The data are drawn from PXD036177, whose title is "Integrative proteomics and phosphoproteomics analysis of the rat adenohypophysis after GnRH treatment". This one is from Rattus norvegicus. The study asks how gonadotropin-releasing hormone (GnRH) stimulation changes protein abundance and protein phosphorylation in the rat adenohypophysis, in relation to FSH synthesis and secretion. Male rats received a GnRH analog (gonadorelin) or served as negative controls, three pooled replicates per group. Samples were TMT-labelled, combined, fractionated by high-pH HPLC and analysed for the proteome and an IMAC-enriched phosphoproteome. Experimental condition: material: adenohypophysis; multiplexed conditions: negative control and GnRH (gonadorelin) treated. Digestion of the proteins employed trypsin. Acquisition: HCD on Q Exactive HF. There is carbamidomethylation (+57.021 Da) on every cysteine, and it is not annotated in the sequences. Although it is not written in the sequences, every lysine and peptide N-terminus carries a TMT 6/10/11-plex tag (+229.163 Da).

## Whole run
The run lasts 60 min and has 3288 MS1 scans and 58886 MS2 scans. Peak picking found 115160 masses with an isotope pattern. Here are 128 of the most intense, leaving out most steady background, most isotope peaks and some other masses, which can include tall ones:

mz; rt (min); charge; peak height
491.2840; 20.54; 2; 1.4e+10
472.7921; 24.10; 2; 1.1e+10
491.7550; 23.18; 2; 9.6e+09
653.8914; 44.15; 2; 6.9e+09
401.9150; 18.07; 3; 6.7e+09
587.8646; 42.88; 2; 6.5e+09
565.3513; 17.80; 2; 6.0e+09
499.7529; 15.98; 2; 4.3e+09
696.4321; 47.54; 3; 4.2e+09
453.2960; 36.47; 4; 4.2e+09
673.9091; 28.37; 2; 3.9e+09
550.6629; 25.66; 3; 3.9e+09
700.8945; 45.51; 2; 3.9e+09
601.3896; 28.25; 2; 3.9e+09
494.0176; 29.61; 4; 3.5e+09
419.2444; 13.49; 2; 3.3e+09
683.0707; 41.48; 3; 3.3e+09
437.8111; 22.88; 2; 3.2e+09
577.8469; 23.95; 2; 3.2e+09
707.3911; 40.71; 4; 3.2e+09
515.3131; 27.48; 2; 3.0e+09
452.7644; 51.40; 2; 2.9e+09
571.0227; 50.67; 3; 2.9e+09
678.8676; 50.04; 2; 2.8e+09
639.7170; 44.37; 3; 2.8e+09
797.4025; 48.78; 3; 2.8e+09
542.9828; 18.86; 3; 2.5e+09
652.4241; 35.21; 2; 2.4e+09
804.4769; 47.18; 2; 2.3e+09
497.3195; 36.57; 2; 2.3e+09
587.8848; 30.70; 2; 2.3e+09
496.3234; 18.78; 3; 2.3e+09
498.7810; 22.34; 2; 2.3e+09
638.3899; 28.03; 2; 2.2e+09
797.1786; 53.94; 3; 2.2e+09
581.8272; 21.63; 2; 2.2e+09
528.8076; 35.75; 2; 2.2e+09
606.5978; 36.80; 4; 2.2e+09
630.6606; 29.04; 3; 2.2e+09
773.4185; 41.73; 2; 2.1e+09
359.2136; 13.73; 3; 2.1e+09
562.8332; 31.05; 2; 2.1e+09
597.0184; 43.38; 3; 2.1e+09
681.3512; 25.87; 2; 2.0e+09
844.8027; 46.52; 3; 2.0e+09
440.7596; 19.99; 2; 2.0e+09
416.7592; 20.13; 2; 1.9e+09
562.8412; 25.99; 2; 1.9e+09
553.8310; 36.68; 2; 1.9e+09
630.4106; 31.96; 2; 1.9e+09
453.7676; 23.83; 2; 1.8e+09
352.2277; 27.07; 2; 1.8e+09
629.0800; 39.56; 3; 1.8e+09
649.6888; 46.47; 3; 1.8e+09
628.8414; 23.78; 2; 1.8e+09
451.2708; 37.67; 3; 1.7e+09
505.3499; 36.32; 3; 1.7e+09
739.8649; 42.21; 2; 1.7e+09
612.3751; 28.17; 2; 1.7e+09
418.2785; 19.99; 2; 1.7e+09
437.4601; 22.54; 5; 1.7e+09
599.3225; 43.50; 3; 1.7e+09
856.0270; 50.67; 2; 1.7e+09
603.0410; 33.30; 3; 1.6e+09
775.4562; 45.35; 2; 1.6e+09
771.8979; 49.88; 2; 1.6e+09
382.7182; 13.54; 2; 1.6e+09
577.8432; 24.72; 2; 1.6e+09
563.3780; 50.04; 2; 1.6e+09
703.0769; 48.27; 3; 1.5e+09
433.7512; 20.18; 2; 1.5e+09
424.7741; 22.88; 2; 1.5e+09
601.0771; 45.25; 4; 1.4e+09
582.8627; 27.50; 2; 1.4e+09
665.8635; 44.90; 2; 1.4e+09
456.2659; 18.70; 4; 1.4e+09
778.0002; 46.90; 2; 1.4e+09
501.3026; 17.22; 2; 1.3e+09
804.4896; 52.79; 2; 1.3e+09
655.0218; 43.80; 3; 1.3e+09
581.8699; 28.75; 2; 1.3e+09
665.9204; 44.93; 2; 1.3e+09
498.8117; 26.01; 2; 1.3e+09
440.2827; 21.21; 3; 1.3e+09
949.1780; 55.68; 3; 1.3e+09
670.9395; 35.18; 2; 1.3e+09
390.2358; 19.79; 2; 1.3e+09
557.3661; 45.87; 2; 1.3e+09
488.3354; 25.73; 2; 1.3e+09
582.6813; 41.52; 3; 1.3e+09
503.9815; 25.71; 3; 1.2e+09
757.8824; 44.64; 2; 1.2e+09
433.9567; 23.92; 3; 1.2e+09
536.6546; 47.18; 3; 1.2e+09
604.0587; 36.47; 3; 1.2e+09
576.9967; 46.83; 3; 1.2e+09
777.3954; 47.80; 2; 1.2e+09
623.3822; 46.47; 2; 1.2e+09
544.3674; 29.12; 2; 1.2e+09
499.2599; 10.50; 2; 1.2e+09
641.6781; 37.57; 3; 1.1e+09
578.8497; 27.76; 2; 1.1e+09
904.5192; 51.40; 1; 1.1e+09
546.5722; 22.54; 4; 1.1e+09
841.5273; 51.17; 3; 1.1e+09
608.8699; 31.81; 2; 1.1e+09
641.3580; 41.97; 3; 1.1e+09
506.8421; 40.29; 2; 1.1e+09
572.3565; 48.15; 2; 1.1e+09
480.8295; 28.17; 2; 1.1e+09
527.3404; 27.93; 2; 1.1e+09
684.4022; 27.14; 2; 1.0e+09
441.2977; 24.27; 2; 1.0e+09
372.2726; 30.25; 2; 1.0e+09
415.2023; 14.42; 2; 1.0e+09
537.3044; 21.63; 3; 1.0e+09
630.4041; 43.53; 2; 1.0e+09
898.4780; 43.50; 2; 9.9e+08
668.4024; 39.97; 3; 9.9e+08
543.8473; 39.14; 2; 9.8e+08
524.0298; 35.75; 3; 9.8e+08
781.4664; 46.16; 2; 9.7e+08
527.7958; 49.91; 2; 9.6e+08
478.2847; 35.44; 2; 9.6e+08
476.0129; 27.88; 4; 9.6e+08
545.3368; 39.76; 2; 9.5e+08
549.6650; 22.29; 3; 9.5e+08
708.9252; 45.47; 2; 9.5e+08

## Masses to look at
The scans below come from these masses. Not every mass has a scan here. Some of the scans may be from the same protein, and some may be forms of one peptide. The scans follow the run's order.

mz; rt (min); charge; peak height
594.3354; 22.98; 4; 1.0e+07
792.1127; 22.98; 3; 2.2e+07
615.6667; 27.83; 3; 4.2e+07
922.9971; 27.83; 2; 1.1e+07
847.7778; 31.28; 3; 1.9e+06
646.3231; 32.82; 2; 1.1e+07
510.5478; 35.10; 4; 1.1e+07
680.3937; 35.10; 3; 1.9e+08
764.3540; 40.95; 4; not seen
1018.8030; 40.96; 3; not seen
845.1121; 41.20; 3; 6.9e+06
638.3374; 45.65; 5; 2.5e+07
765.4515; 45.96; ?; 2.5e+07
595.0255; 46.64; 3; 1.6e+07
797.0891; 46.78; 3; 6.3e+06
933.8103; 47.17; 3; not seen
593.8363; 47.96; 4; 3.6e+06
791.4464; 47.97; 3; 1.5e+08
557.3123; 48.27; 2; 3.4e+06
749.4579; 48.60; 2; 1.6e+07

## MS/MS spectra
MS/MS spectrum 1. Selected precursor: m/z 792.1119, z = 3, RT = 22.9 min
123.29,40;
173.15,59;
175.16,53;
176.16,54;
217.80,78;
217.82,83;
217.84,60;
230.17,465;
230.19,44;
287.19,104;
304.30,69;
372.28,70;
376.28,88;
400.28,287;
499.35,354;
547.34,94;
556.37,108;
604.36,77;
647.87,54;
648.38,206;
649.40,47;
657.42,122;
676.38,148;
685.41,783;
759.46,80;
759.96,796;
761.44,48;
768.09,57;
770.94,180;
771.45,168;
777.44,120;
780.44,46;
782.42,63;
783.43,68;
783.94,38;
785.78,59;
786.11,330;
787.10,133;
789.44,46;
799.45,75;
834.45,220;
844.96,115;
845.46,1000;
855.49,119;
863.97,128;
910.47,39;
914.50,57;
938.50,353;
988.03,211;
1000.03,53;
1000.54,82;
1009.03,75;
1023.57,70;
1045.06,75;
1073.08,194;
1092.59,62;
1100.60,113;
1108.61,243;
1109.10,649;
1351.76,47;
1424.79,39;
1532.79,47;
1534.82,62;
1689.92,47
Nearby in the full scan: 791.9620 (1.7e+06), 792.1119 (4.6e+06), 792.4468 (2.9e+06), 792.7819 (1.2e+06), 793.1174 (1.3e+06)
Proposed peptide: unassigned

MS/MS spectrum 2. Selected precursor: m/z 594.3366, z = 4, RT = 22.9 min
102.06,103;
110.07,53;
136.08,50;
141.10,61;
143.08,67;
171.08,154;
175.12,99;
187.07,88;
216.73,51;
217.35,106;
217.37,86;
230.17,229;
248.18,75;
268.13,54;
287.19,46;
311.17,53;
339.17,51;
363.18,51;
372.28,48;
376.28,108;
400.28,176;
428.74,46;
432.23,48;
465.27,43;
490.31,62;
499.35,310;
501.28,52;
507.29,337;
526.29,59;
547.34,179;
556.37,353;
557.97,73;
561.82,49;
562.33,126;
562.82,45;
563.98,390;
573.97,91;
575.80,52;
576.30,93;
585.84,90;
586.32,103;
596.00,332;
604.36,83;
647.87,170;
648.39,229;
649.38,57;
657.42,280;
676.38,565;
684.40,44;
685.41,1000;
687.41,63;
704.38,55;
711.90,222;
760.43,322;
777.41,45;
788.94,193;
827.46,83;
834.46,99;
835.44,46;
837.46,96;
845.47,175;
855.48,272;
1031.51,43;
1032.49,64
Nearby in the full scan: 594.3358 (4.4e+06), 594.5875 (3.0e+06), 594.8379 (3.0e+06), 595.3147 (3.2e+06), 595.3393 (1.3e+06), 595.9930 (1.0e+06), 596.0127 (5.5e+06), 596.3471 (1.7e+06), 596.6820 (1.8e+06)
Proposed peptide: none found

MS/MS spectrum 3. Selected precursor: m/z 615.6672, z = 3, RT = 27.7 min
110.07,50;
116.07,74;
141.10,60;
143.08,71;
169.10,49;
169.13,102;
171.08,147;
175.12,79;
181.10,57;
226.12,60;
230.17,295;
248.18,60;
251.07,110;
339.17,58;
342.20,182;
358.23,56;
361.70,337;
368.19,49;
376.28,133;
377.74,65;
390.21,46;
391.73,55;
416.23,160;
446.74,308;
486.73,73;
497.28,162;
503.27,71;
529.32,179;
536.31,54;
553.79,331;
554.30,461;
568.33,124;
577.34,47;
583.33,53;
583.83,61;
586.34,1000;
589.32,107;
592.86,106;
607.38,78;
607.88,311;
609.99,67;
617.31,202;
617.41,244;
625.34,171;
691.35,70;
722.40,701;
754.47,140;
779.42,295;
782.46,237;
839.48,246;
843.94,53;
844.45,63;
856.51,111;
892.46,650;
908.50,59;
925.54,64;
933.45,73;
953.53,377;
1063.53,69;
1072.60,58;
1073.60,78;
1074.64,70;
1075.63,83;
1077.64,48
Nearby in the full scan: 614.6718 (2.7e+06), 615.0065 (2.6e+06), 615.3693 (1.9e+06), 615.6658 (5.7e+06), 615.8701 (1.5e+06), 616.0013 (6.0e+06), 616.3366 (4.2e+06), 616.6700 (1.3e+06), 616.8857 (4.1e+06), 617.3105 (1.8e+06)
Proposed peptide: GELGPVGNP[Oxidation]GPAGPAGPR (prob. 90%)
Protein: Collagen alpha-2(I) chain (Col1a2, P02466)
Marked peaks: 586.34 [b4], 722.40 [y8], 892.46 [y10], 554.30 [y6], 953.53 [b8], 361.70 [y8²⁺], 446.74 [y10²⁺], 230.17 [intact tag], 779.42 [y9], 839.48 [b7], 782.46 [b6], 529.32 [b3], 625.34 [y7], 497.28 [y5], 416.23 [b2], 171.08 [int P[Oxidation]G], 754.47 [a6], 568.33 [b4-H2O], 175.12 [y1], 143.08 [int P[Oxidation]G-CO], 1063.53 [y12], 609.99 [precursor-NH3³⁺], 925.54 [a8], 141.10 [int PA-CO], 226.12 [int GPA], 339.17 [int P[Oxidation]GPA], 169.10 [int PA], 368.19 [int PVGN], 390.21 [y9²⁺]

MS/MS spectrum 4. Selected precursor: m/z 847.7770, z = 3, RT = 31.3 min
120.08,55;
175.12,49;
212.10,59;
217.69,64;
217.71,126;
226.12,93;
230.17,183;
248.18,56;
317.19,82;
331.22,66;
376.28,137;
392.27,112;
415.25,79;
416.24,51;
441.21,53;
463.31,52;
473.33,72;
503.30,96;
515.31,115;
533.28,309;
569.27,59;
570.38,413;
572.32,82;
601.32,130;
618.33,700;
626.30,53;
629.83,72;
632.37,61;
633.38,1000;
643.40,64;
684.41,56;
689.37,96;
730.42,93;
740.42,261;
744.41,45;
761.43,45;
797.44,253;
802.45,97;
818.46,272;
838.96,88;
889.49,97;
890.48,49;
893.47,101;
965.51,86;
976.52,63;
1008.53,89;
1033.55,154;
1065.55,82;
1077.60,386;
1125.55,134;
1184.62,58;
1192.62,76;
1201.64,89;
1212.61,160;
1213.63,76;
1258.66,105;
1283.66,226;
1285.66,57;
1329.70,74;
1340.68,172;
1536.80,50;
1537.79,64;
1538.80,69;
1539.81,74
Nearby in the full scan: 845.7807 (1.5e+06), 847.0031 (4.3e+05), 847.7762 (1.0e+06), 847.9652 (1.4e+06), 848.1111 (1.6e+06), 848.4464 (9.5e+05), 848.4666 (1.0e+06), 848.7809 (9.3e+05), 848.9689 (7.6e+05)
Proposed peptide: unidentified

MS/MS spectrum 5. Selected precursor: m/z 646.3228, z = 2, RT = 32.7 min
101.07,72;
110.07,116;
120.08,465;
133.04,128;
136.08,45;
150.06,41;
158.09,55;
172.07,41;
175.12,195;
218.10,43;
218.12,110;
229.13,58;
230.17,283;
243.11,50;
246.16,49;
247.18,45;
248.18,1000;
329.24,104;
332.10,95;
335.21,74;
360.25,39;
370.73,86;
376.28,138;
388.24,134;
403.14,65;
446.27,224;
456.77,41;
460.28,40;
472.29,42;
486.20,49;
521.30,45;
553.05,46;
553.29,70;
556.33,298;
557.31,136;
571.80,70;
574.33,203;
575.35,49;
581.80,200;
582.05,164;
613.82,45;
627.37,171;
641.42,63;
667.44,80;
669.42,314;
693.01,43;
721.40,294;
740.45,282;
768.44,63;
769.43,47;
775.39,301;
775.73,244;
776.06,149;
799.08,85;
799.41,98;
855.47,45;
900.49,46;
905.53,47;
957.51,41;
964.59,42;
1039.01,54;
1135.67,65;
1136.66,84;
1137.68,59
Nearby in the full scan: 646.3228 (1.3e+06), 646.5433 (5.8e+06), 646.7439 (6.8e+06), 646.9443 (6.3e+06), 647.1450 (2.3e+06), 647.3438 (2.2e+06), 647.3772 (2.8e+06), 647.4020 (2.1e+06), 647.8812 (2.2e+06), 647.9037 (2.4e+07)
Proposed peptide: SAPALACGNAM (prob. 99%)
Protein: 4-trimethylaminobutyraldehyde dehydrogenase (Aldh9a1, Q9JLJ3)
Marked peaks: 669.42 [b5], 556.33 [b4], 230.17 [intact tag], 740.45 [b6], 388.24 [b2], 133.04 [C(cam) immonium], 641.42 [a5], 900.49 [b7], 957.51 [b8], 150.06 [y1], 360.25 [a2]

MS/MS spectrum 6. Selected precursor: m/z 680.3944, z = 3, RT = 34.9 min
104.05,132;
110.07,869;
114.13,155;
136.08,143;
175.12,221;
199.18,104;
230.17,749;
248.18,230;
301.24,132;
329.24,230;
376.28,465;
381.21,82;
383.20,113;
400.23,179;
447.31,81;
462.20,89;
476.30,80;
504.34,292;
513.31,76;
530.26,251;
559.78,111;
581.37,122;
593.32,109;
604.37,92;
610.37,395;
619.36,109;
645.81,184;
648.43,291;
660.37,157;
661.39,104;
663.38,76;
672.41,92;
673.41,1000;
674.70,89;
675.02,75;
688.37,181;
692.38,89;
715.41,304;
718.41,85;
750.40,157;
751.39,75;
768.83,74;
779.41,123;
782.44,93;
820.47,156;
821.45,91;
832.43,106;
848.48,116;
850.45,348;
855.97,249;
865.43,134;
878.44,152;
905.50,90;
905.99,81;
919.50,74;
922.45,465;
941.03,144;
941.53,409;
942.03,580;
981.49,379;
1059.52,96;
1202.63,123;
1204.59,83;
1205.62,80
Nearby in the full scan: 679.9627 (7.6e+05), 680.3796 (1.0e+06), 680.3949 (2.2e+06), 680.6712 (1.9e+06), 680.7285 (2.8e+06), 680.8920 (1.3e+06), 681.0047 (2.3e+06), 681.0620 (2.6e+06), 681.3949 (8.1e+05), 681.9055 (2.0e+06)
Proposed peptide: VFQGCGPPKPLPAGR (prob. 99%)
Protein: Glypican 4 (Gpc4, Q642B0)
Marked peaks: 230.17 [intact tag], 610.37 [y6], 855.97 [y14²⁺], 329.24 [b1], 175.12 [y1], 400.23 [y4], 820.47 [b11²⁺], 878.44 [b6], 301.24 [a1], 581.37 [y9²⁺], 383.20 [y4-NH3], 661.39 [b4], 782.44 [y13²⁺], 604.37 [b3], 718.41 [y12²⁺], 476.30 [b2]

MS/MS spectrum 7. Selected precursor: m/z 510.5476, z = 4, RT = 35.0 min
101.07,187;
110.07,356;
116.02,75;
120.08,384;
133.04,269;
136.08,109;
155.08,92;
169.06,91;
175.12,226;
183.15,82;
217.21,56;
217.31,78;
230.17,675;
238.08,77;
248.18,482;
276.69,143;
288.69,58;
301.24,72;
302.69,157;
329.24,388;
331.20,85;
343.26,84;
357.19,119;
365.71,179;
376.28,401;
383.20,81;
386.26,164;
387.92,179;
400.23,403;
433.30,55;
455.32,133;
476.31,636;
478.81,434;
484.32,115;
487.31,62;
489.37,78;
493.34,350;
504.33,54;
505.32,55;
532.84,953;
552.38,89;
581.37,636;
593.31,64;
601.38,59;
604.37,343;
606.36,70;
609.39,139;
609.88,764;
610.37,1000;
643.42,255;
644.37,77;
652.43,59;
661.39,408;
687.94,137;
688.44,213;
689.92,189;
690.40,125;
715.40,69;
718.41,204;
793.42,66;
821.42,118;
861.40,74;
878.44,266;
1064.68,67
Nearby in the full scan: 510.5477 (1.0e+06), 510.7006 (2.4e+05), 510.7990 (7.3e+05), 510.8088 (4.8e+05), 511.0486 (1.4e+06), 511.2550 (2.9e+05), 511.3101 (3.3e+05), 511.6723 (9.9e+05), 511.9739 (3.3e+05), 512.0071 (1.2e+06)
The same neutral mass as scan 6, in a different charge state and at about the same time. Recurring here: scan 6's b2, b3, b4, b6, y1, y4, y9²⁺ and y12²⁺.
Proposed peptide: VFQGCGPPKPLPAGR (prob. 99%)
Protein: Glypican 4 (Gpc4, Q642B0)
Marked peaks: 532.84 [y8²⁺], 609.88 [y10²⁺], 230.17 [intact tag], 581.37 [y9²⁺], 476.31 [b2], 661.39 [b4], 400.23 [y4], 329.24 [b1], 120.08 [F immonium], 604.37 [b3], 133.04 [C(cam) immonium], 878.44 [b6], 175.12 [y1], 718.41 [y12²⁺], 101.07 [Q immonium], 387.92 [y9³⁺], 609.39 [int GPPK], 455.32 [int PK], 821.42 [b5], 484.32 [y7²⁺], 155.08 [int GP], 552.38 [int PPK], 383.20 [y4-NH3], 644.37 [b4-NH3], 301.24 [a1], 715.40 [b9²⁺], 1064.68 [y8], 793.42 [a5]

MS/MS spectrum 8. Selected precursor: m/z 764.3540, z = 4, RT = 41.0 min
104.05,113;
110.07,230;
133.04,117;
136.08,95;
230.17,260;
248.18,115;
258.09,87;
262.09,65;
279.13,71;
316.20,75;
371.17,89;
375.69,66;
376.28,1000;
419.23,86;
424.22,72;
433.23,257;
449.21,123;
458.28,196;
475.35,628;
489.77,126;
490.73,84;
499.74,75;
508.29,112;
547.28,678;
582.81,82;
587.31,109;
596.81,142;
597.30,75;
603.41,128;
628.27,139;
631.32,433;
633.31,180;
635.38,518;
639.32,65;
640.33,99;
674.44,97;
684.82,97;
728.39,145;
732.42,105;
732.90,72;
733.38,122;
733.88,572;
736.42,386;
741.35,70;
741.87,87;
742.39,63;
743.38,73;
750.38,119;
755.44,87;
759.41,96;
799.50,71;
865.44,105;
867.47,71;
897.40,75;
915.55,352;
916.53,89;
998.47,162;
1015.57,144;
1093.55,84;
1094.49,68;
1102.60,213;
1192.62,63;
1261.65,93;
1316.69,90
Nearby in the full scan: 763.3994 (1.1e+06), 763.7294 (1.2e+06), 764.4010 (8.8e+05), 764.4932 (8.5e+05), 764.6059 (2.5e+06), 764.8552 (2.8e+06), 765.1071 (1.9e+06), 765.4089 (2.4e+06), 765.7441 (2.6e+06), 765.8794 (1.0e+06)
Proposed peptide: HGYYM[Oxidation]TPCILTNCTDDMTCVK (prob. 99%)
Protein: 4-trimethylaminobutyraldehyde dehydrogenase (Aldh9a1, Q9JLJ3)
Marked peaks: 376.28 [y1], 475.35 [y2], 635.38 [y3], 736.42 [y4], 230.17 [intact tag], 110.07 [H immonium], 998.47 [b6], 628.27 [b8²⁺], 449.21 [b5²⁺], 750.38 [b4], 133.04 [C(cam) immonium], 104.05 [M immonium], 587.31 [b3], 684.82 [b9²⁺], 136.08 [Y immonium], 371.17 [int PCI], 490.73 [b6-H2O²⁺], 499.74 [b6²⁺], 867.47 [y5], 741.35 [b10²⁺], 1094.49 [b16²⁺], 375.69 [b4²⁺]

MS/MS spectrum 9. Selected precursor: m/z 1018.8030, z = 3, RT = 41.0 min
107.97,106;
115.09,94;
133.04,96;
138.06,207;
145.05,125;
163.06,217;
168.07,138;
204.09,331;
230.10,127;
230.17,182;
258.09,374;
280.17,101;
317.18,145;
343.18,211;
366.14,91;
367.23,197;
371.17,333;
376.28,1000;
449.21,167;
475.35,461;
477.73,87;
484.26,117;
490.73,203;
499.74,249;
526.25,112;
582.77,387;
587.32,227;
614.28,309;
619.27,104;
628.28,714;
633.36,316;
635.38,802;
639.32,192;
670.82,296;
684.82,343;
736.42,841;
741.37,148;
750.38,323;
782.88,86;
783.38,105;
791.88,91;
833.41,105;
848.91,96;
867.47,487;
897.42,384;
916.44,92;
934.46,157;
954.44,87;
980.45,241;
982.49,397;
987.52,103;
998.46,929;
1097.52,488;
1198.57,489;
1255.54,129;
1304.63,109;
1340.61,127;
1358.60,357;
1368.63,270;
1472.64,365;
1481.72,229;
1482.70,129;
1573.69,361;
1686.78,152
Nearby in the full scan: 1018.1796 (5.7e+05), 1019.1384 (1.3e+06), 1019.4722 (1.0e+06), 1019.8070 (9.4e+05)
The same neutral mass as scan 8, in a different charge state and at about the same time. Recurring here: scan 8's b8²⁺, b9²⁺, b10²⁺, y1, y2, y3, y4 and y5.
Proposed peptide: HGYYM[Oxidation]TPCILTNCTDDMTCVK (prob. 99%)
Protein: 4-trimethylaminobutyraldehyde dehydrogenase (Aldh9a1, Q9JLJ3)
Marked peaks: 376.28 [y1], 998.46 [b6], 736.42 [y4], 635.38 [y3], 628.28 [b8²⁺], 1198.57 [y8], 1097.52 [y7], 867.47 [y5], 475.35 [y2], 982.49 [y6], 897.42 [b5], 258.09 [int PC], 1472.64 [y10], 1573.69 [y11], 1358.60 [y9], 684.82 [b9²⁺], 371.17 [int PCI], 750.38 [b4], 1368.63 [b9], 499.74 [b6²⁺], 980.45 [y14²⁺], 1481.72 [b10], 587.32 [b3], 490.73 [b6-H2O²⁺], 367.23 [b1], 230.17 [intact tag], 449.21 [b5²⁺], 934.46 [b6-CH4SO], 1686.78 [y12], 741.37 [b10²⁺], 1255.54 [b8], 230.10 [int PC-CO], 484.26 [int PCIL], 1304.63 [b9-CH4SO], 783.38 [b11-H2O²⁺ 13C], 833.41 [b5-CH4SO], 619.27 [b8-H2O²⁺], 848.91 [b12²⁺], 133.04 [C(cam) immonium], 791.88 [b11²⁺], 782.88 [b11-H2O²⁺]

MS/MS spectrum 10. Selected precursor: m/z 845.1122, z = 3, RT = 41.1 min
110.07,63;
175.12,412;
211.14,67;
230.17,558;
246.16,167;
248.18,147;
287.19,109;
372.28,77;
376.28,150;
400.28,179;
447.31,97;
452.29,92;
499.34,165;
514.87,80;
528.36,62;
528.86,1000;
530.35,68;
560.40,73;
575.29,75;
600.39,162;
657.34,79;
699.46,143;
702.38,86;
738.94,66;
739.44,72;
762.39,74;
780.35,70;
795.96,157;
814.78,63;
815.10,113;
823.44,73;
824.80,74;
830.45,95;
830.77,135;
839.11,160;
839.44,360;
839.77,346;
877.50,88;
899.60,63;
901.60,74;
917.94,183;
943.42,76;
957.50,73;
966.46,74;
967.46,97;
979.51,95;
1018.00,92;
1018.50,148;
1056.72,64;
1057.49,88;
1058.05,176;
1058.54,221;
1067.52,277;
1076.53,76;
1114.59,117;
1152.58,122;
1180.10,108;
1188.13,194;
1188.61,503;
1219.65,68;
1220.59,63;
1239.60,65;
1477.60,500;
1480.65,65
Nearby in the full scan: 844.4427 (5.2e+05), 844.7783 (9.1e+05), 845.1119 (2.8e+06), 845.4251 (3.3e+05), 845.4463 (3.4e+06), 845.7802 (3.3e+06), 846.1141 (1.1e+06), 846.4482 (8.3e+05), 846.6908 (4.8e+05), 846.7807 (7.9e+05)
Proposed peptide: GLVTVKPCYNYCSNIMR (prob. 99%)
Protein: Glypican 4 (Gpc4, Q642B0)
Marked peaks: 528.86 [b6²⁺], 230.17 [intact tag], 1477.60 [y11], 175.12 [y1], 839.44 [precursor-NH3³⁺], 1067.52 [y15²⁺], 1058.54 [y15-H2O²⁺], 917.94 [y12²⁺], 400.28 [b2], 1058.05 [b14²⁺], 499.34 [b3], 600.39 [b4], 839.11 [precursor-H2O³⁺], 795.96 [b10²⁺], 1018.50 [y14²⁺ 13C], 699.46 [b5], 1114.59 [b15²⁺], 287.19 [b1], 1180.10 [b16²⁺], 967.46 [y13²⁺], 1018.00 [y14²⁺], 877.50 [b11²⁺], 372.28 [a2], 943.42 [y7], 957.50 [b12²⁺], 780.35 [y6], 738.94 [b9²⁺], 1056.72 [b6]

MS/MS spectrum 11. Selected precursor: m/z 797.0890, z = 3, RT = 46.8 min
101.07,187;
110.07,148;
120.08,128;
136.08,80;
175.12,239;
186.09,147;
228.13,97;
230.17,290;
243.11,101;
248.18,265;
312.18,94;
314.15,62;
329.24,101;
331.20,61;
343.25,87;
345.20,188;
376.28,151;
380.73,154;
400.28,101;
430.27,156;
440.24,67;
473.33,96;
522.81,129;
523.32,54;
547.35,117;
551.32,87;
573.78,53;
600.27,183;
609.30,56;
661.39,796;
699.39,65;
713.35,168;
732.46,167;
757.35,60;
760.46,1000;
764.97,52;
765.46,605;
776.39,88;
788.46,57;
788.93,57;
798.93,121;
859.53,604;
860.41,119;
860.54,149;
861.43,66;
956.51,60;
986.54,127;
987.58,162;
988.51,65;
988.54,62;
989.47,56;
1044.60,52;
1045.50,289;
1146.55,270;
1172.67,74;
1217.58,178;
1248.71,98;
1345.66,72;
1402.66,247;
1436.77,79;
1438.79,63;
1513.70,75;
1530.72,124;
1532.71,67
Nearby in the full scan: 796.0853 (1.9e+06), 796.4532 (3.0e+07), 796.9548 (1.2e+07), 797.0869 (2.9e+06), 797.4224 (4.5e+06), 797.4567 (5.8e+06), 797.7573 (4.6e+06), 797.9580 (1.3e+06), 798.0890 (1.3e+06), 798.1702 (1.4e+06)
Proposed peptide: GLFNVVQGGAATGQFLCQHR (prob. 99%)
Protein: 4-trimethylaminobutyraldehyde dehydrogenase (Aldh9a1, Q9JLJ3)
Marked peaks: 760.46 [b5], 661.39 [b4], 859.53 [b6], 230.17 [intact tag], 1045.50 [y8], 1146.55 [y9], 1402.66 [y13], 175.12 [y1], 101.07 [Q immonium], 600.27 [y4], 1217.58 [y10], 713.35 [y5], 732.46 [a5], 987.58 [b7], 110.07 [H immonium], 186.09 [int QG], 120.08 [F immonium], 1530.72 [y14], 860.41 [y6], 547.35 [b3], 400.28 [b2], 243.11 [int QGG], 228.13 [int VQ], 312.18 [y2], 1513.70 [y14-NH3], 1172.67 [b10], 1345.66 [y12], 440.24 [y3], 314.15 [int QGGA], 757.35 [y14-NH3²⁺], 609.30 [y10²⁺], 573.78 [y9²⁺], 1044.60 [b8]

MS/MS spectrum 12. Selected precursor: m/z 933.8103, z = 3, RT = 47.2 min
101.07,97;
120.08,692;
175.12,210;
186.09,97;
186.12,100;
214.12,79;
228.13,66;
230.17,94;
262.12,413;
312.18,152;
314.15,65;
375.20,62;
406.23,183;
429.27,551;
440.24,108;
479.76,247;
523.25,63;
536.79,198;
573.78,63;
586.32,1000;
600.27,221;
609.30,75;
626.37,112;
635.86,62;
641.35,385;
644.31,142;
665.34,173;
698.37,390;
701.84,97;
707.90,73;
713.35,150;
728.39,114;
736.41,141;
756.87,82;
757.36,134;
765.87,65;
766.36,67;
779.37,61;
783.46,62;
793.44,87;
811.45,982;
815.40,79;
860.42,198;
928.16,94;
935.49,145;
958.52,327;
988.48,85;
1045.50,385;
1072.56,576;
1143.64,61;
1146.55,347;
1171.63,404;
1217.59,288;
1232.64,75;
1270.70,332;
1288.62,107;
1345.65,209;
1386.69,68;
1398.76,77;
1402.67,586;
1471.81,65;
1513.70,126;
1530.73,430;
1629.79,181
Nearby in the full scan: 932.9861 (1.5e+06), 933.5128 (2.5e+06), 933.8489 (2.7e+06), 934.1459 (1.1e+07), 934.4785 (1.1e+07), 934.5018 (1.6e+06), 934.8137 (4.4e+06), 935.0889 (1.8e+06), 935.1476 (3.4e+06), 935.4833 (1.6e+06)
Relative to scan 11, the neutral mass is about 410.16 Da heavier. Shared peaks include scan 11's y8, y9, y9²⁺, y10, y10²⁺, y12, y13 and y14.
Proposed peptide: AGAPNGLFNVVQGGAATGQFLCQHR (prob. 90%)
Protein: 4-trimethylaminobutyraldehyde dehydrogenase (Aldh9a1, Q9JLJ3)
Marked peaks: 120.08 [F immonium], 1402.67 [y13], 429.27 [b3], 1530.73 [y14], 262.12 [int FN], 1045.50 [y8], 1146.55 [y9], 1217.59 [y10], 600.27 [y4], 175.12 [y1], 1345.65 [y12], 860.42 [y6], 1629.79 [y15], 312.18 [y2], 713.35 [y5], 757.36 [y14-NH3²⁺], 1513.70 [y14-NH3], 440.24 [y3], 1288.62 [y11], 186.12 [int NV-CO], 186.09 [int QG], 701.84 [y13²⁺], 101.07 [Q immonium], 230.17 [intact tag], 793.44 [b7-NH3], 988.48 [y7], 756.87 [y14-H2O²⁺], 214.12 [int NV], 815.40 [y15²⁺], 609.30 [y10²⁺], 766.36 [y14²⁺ 13C], 228.13 [int VQ], 765.87 [y14²⁺], 314.15 [int QGGA], 573.78 [y9²⁺], 523.25 [y8²⁺], 375.20 [int LFN]

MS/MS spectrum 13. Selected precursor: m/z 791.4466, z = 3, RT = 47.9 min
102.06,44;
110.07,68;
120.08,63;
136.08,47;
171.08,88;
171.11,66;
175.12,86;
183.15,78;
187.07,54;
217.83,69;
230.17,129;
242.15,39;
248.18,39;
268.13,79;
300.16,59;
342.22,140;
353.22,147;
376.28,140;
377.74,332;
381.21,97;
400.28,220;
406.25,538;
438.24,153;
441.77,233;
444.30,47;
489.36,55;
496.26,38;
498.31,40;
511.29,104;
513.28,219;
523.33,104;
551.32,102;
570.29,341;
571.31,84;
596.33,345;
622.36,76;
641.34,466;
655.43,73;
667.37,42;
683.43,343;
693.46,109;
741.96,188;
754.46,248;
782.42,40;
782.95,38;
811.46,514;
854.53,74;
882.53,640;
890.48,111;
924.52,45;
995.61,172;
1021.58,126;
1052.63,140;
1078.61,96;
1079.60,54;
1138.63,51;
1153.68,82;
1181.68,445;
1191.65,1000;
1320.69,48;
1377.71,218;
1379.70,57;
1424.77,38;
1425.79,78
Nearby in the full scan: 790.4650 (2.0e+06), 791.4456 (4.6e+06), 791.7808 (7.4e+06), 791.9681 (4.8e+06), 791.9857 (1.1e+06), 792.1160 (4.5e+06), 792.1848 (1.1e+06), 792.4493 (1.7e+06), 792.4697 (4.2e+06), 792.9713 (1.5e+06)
Proposed peptide: GLP[Oxidation]GIAGALGEP[Oxidation]GPLGIAGPP[Oxidation]GAR (prob. 65%)
Protein: a variant or close relative of Collagen alpha-2(I) chain (Col1a2, P02466), if the peptide is right
Marked peaks: 1191.65 [y13], 882.53 [b8], 641.34 [y7], 1181.68 [b11], 596.33 [y13²⁺], 683.43 [b5], 754.46 [b6], 400.28 [b2], 513.28 [y5], 1377.71 [y15], 995.61 [b9], 438.24 [int P[Oxidation]GPLG], 1052.63 [b10], 230.17 [intact tag], 1021.58 [y11], 511.29 [y11²⁺], 551.32 [int P[Oxidation]GPLGI], 381.21 [int P[Oxidation]GPL], 1078.61 [y12], 171.08 [int P[Oxidation]G], 175.12 [y1], 1153.68 [a11], 268.13 [int P[Oxidation]GP], 854.53 [a8], 655.43 [a5], 171.11 [int GI], 300.16 [int LGE], 187.07 [int GE], 1320.69 [y14], 924.52 [y10], 102.06 [E immonium], 242.15 [int GIA], 496.26 [y5-NH3]

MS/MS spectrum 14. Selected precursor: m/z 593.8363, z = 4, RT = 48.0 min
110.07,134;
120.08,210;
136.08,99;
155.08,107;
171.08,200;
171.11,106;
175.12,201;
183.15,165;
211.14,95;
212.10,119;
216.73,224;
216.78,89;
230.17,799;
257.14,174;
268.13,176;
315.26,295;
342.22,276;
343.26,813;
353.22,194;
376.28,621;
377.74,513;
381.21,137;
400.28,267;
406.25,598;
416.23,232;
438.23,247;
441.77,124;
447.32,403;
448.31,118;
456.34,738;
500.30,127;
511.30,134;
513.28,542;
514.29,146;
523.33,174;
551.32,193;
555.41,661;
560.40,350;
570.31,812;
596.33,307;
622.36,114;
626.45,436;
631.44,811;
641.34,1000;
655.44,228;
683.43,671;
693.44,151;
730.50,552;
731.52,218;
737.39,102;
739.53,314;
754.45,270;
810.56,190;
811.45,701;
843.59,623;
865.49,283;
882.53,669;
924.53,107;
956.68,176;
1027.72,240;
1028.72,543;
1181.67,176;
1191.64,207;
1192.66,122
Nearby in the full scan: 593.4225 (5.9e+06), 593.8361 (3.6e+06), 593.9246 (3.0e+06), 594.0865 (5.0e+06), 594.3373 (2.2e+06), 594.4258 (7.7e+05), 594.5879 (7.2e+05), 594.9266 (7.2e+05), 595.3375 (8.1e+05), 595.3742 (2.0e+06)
Proposed peptide: GLP[Oxidation]GIAGALGEP[Oxidation]GPLGIAGPP[Oxidation]GAR (prob. 70%)
Protein: a variant or close relative of Collagen alpha-2(I) chain (Col1a2, P02466), if the peptide is right
Marked peaks: 641.34 [y7], 570.31 [y6], 230.17 [intact tag], 811.45 [y9], 683.43 [b5], 882.53 [b8], 513.28 [y5], 596.33 [y13²⁺], 400.28 [b2], 438.23 [int P[Oxidation]GPLG], 416.23 [y4], 655.44 [a5], 1191.64 [y13], 175.12 [y1], 551.32 [int P[Oxidation]GPLGI], 268.13 [int P[Oxidation]GP], 1181.67 [b11], 257.14 [y5²⁺], 381.21 [int P[Oxidation]GPL], 511.30 [y11²⁺], 924.53 [y10], 737.39 [y8-NH3]

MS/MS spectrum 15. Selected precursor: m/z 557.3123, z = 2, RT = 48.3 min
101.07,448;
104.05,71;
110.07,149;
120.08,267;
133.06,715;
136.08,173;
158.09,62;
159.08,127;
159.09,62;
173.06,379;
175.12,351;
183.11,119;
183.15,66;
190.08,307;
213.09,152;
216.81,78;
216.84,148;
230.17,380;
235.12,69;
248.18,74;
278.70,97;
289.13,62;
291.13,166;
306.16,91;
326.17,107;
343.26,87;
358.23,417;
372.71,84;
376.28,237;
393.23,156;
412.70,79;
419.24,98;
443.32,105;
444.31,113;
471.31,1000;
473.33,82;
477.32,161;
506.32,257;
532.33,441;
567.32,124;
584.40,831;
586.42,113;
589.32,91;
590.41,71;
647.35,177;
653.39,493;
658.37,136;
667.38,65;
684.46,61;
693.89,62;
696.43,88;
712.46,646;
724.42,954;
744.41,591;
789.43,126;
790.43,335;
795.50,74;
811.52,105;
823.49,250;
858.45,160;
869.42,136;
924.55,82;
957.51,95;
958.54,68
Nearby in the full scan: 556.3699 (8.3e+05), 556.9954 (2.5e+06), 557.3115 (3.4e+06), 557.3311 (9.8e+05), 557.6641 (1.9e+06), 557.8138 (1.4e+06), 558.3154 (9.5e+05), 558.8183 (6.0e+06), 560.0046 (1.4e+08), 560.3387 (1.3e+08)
Proposed peptide: YLFAVTGN (prob. 99%)
Protein: Glypican 4 (Gpc4, Q642B0)
Marked peaks: 724.42 [b4], 133.06 [y1], 653.39 [b3], 230.17 [intact tag], 173.06 [y2-NH3], 190.08 [y2], 120.08 [F immonium], 506.32 [b2], 823.49 [b5], 136.08 [Y immonium], 291.13 [y3], 393.23 [b1], 696.43 [a4], 795.50 [a5]

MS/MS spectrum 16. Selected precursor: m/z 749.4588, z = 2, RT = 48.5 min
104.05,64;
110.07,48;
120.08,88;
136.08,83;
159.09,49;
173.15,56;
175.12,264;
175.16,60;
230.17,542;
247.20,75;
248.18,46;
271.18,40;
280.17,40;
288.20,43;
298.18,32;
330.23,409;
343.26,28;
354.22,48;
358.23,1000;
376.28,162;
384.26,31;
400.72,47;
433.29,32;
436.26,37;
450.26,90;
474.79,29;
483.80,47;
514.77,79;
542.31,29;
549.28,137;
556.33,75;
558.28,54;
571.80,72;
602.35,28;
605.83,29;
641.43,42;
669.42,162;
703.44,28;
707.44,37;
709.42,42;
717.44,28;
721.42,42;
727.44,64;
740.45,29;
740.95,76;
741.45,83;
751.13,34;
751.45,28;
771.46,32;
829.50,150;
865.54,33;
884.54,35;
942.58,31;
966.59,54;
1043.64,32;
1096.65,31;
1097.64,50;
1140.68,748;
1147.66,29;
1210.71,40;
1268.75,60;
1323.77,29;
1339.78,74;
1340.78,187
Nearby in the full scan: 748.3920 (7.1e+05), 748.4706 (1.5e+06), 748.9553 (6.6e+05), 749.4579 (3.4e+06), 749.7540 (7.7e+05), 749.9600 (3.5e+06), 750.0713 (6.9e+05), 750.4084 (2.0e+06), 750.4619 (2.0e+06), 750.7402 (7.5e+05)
Proposed peptide: QPTLPVTMLIR (prob. 99%)
Protein: Nuclear pore complex protein Nup50 (Nup50, O08587)
Marked peaks: 358.23 [b1], 1140.68 [y10], 230.17 [intact tag], 330.23 [a1], 175.12 [y1], 669.42 [b4], 829.50 [y7], 741.45 [precursor-NH3²⁺ 13C], 740.95 [precursor-NH3²⁺], 556.33 [b3], 104.05 [M immonium], 966.59 [b7], 1097.64 [b8], 288.20 [y2], 271.18 [y2-NH3], 1210.71 [b9], 280.17 [int PVT-H2O], 865.54 [b6], 298.18 [int PVT], 1043.64 [y9], 384.26 [y3-NH3], 942.58 [y8], 740.45 [precursor-H2O²⁺], 542.31 [int PVTML]

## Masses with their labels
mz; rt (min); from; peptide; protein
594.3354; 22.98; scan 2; no label; -
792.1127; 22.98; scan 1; no label; -
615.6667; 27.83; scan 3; GELGPVGNP[Oxidation]GPAGPAGPR; Col1a2
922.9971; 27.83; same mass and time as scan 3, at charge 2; GELGPVGNP[Oxidation]GPAGPAGPR; Col1a2
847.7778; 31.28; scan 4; no label; -
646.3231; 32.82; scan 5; SAPALACGNAM; Aldh9a1
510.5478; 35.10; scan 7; VFQGCGPPKPLPAGR; Gpc4
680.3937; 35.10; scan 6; VFQGCGPPKPLPAGR; Gpc4
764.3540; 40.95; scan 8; HGYYM[Oxidation]TPCILTNCTDDMTCVK; Aldh9a1
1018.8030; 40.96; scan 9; HGYYM[Oxidation]TPCILTNCTDDMTCVK; Aldh9a1
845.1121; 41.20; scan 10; GLVTVKPCYNYCSNIMR; Gpc4
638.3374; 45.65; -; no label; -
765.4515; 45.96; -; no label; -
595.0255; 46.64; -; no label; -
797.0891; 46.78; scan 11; GLFNVVQGGAATGQFLCQHR; Aldh9a1
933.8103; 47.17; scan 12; AGAPNGLFNVVQGGAATGQFLCQHR; Aldh9a1
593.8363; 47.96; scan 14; GLP[Oxidation]GIAGALGEP[Oxidation]GPLGIAGPP[Oxidation]GAR (uncertain); a variant or close relative of Col1a2, if the peptide is right
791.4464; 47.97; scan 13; GLP[Oxidation]GIAGALGEP[Oxidation]GPLGIAGPP[Oxidation]GAR (uncertain); a variant or close relative of Col1a2, if the peptide is right
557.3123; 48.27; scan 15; YLFAVTGN; Gpc4
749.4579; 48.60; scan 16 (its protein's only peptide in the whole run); QPTLPVTMLIR; Nup50 (rests on one peptide)

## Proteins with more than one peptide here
- Scans 5, 8, 9, 11 and 12: 4 peptides of 4-trimethylaminobutyraldehyde dehydrogenase (Aldh9a1, Q9JLJ3). These scans cover residues 167-177, 199-223 and 369-389 of its 494 residues.
- Scans 6, 7, 10 and 15: 3 peptides of Glypican 4 (Gpc4, Q642B0). These scans cover residues 259-275, 337-351 and 432-439 of its 557 residues.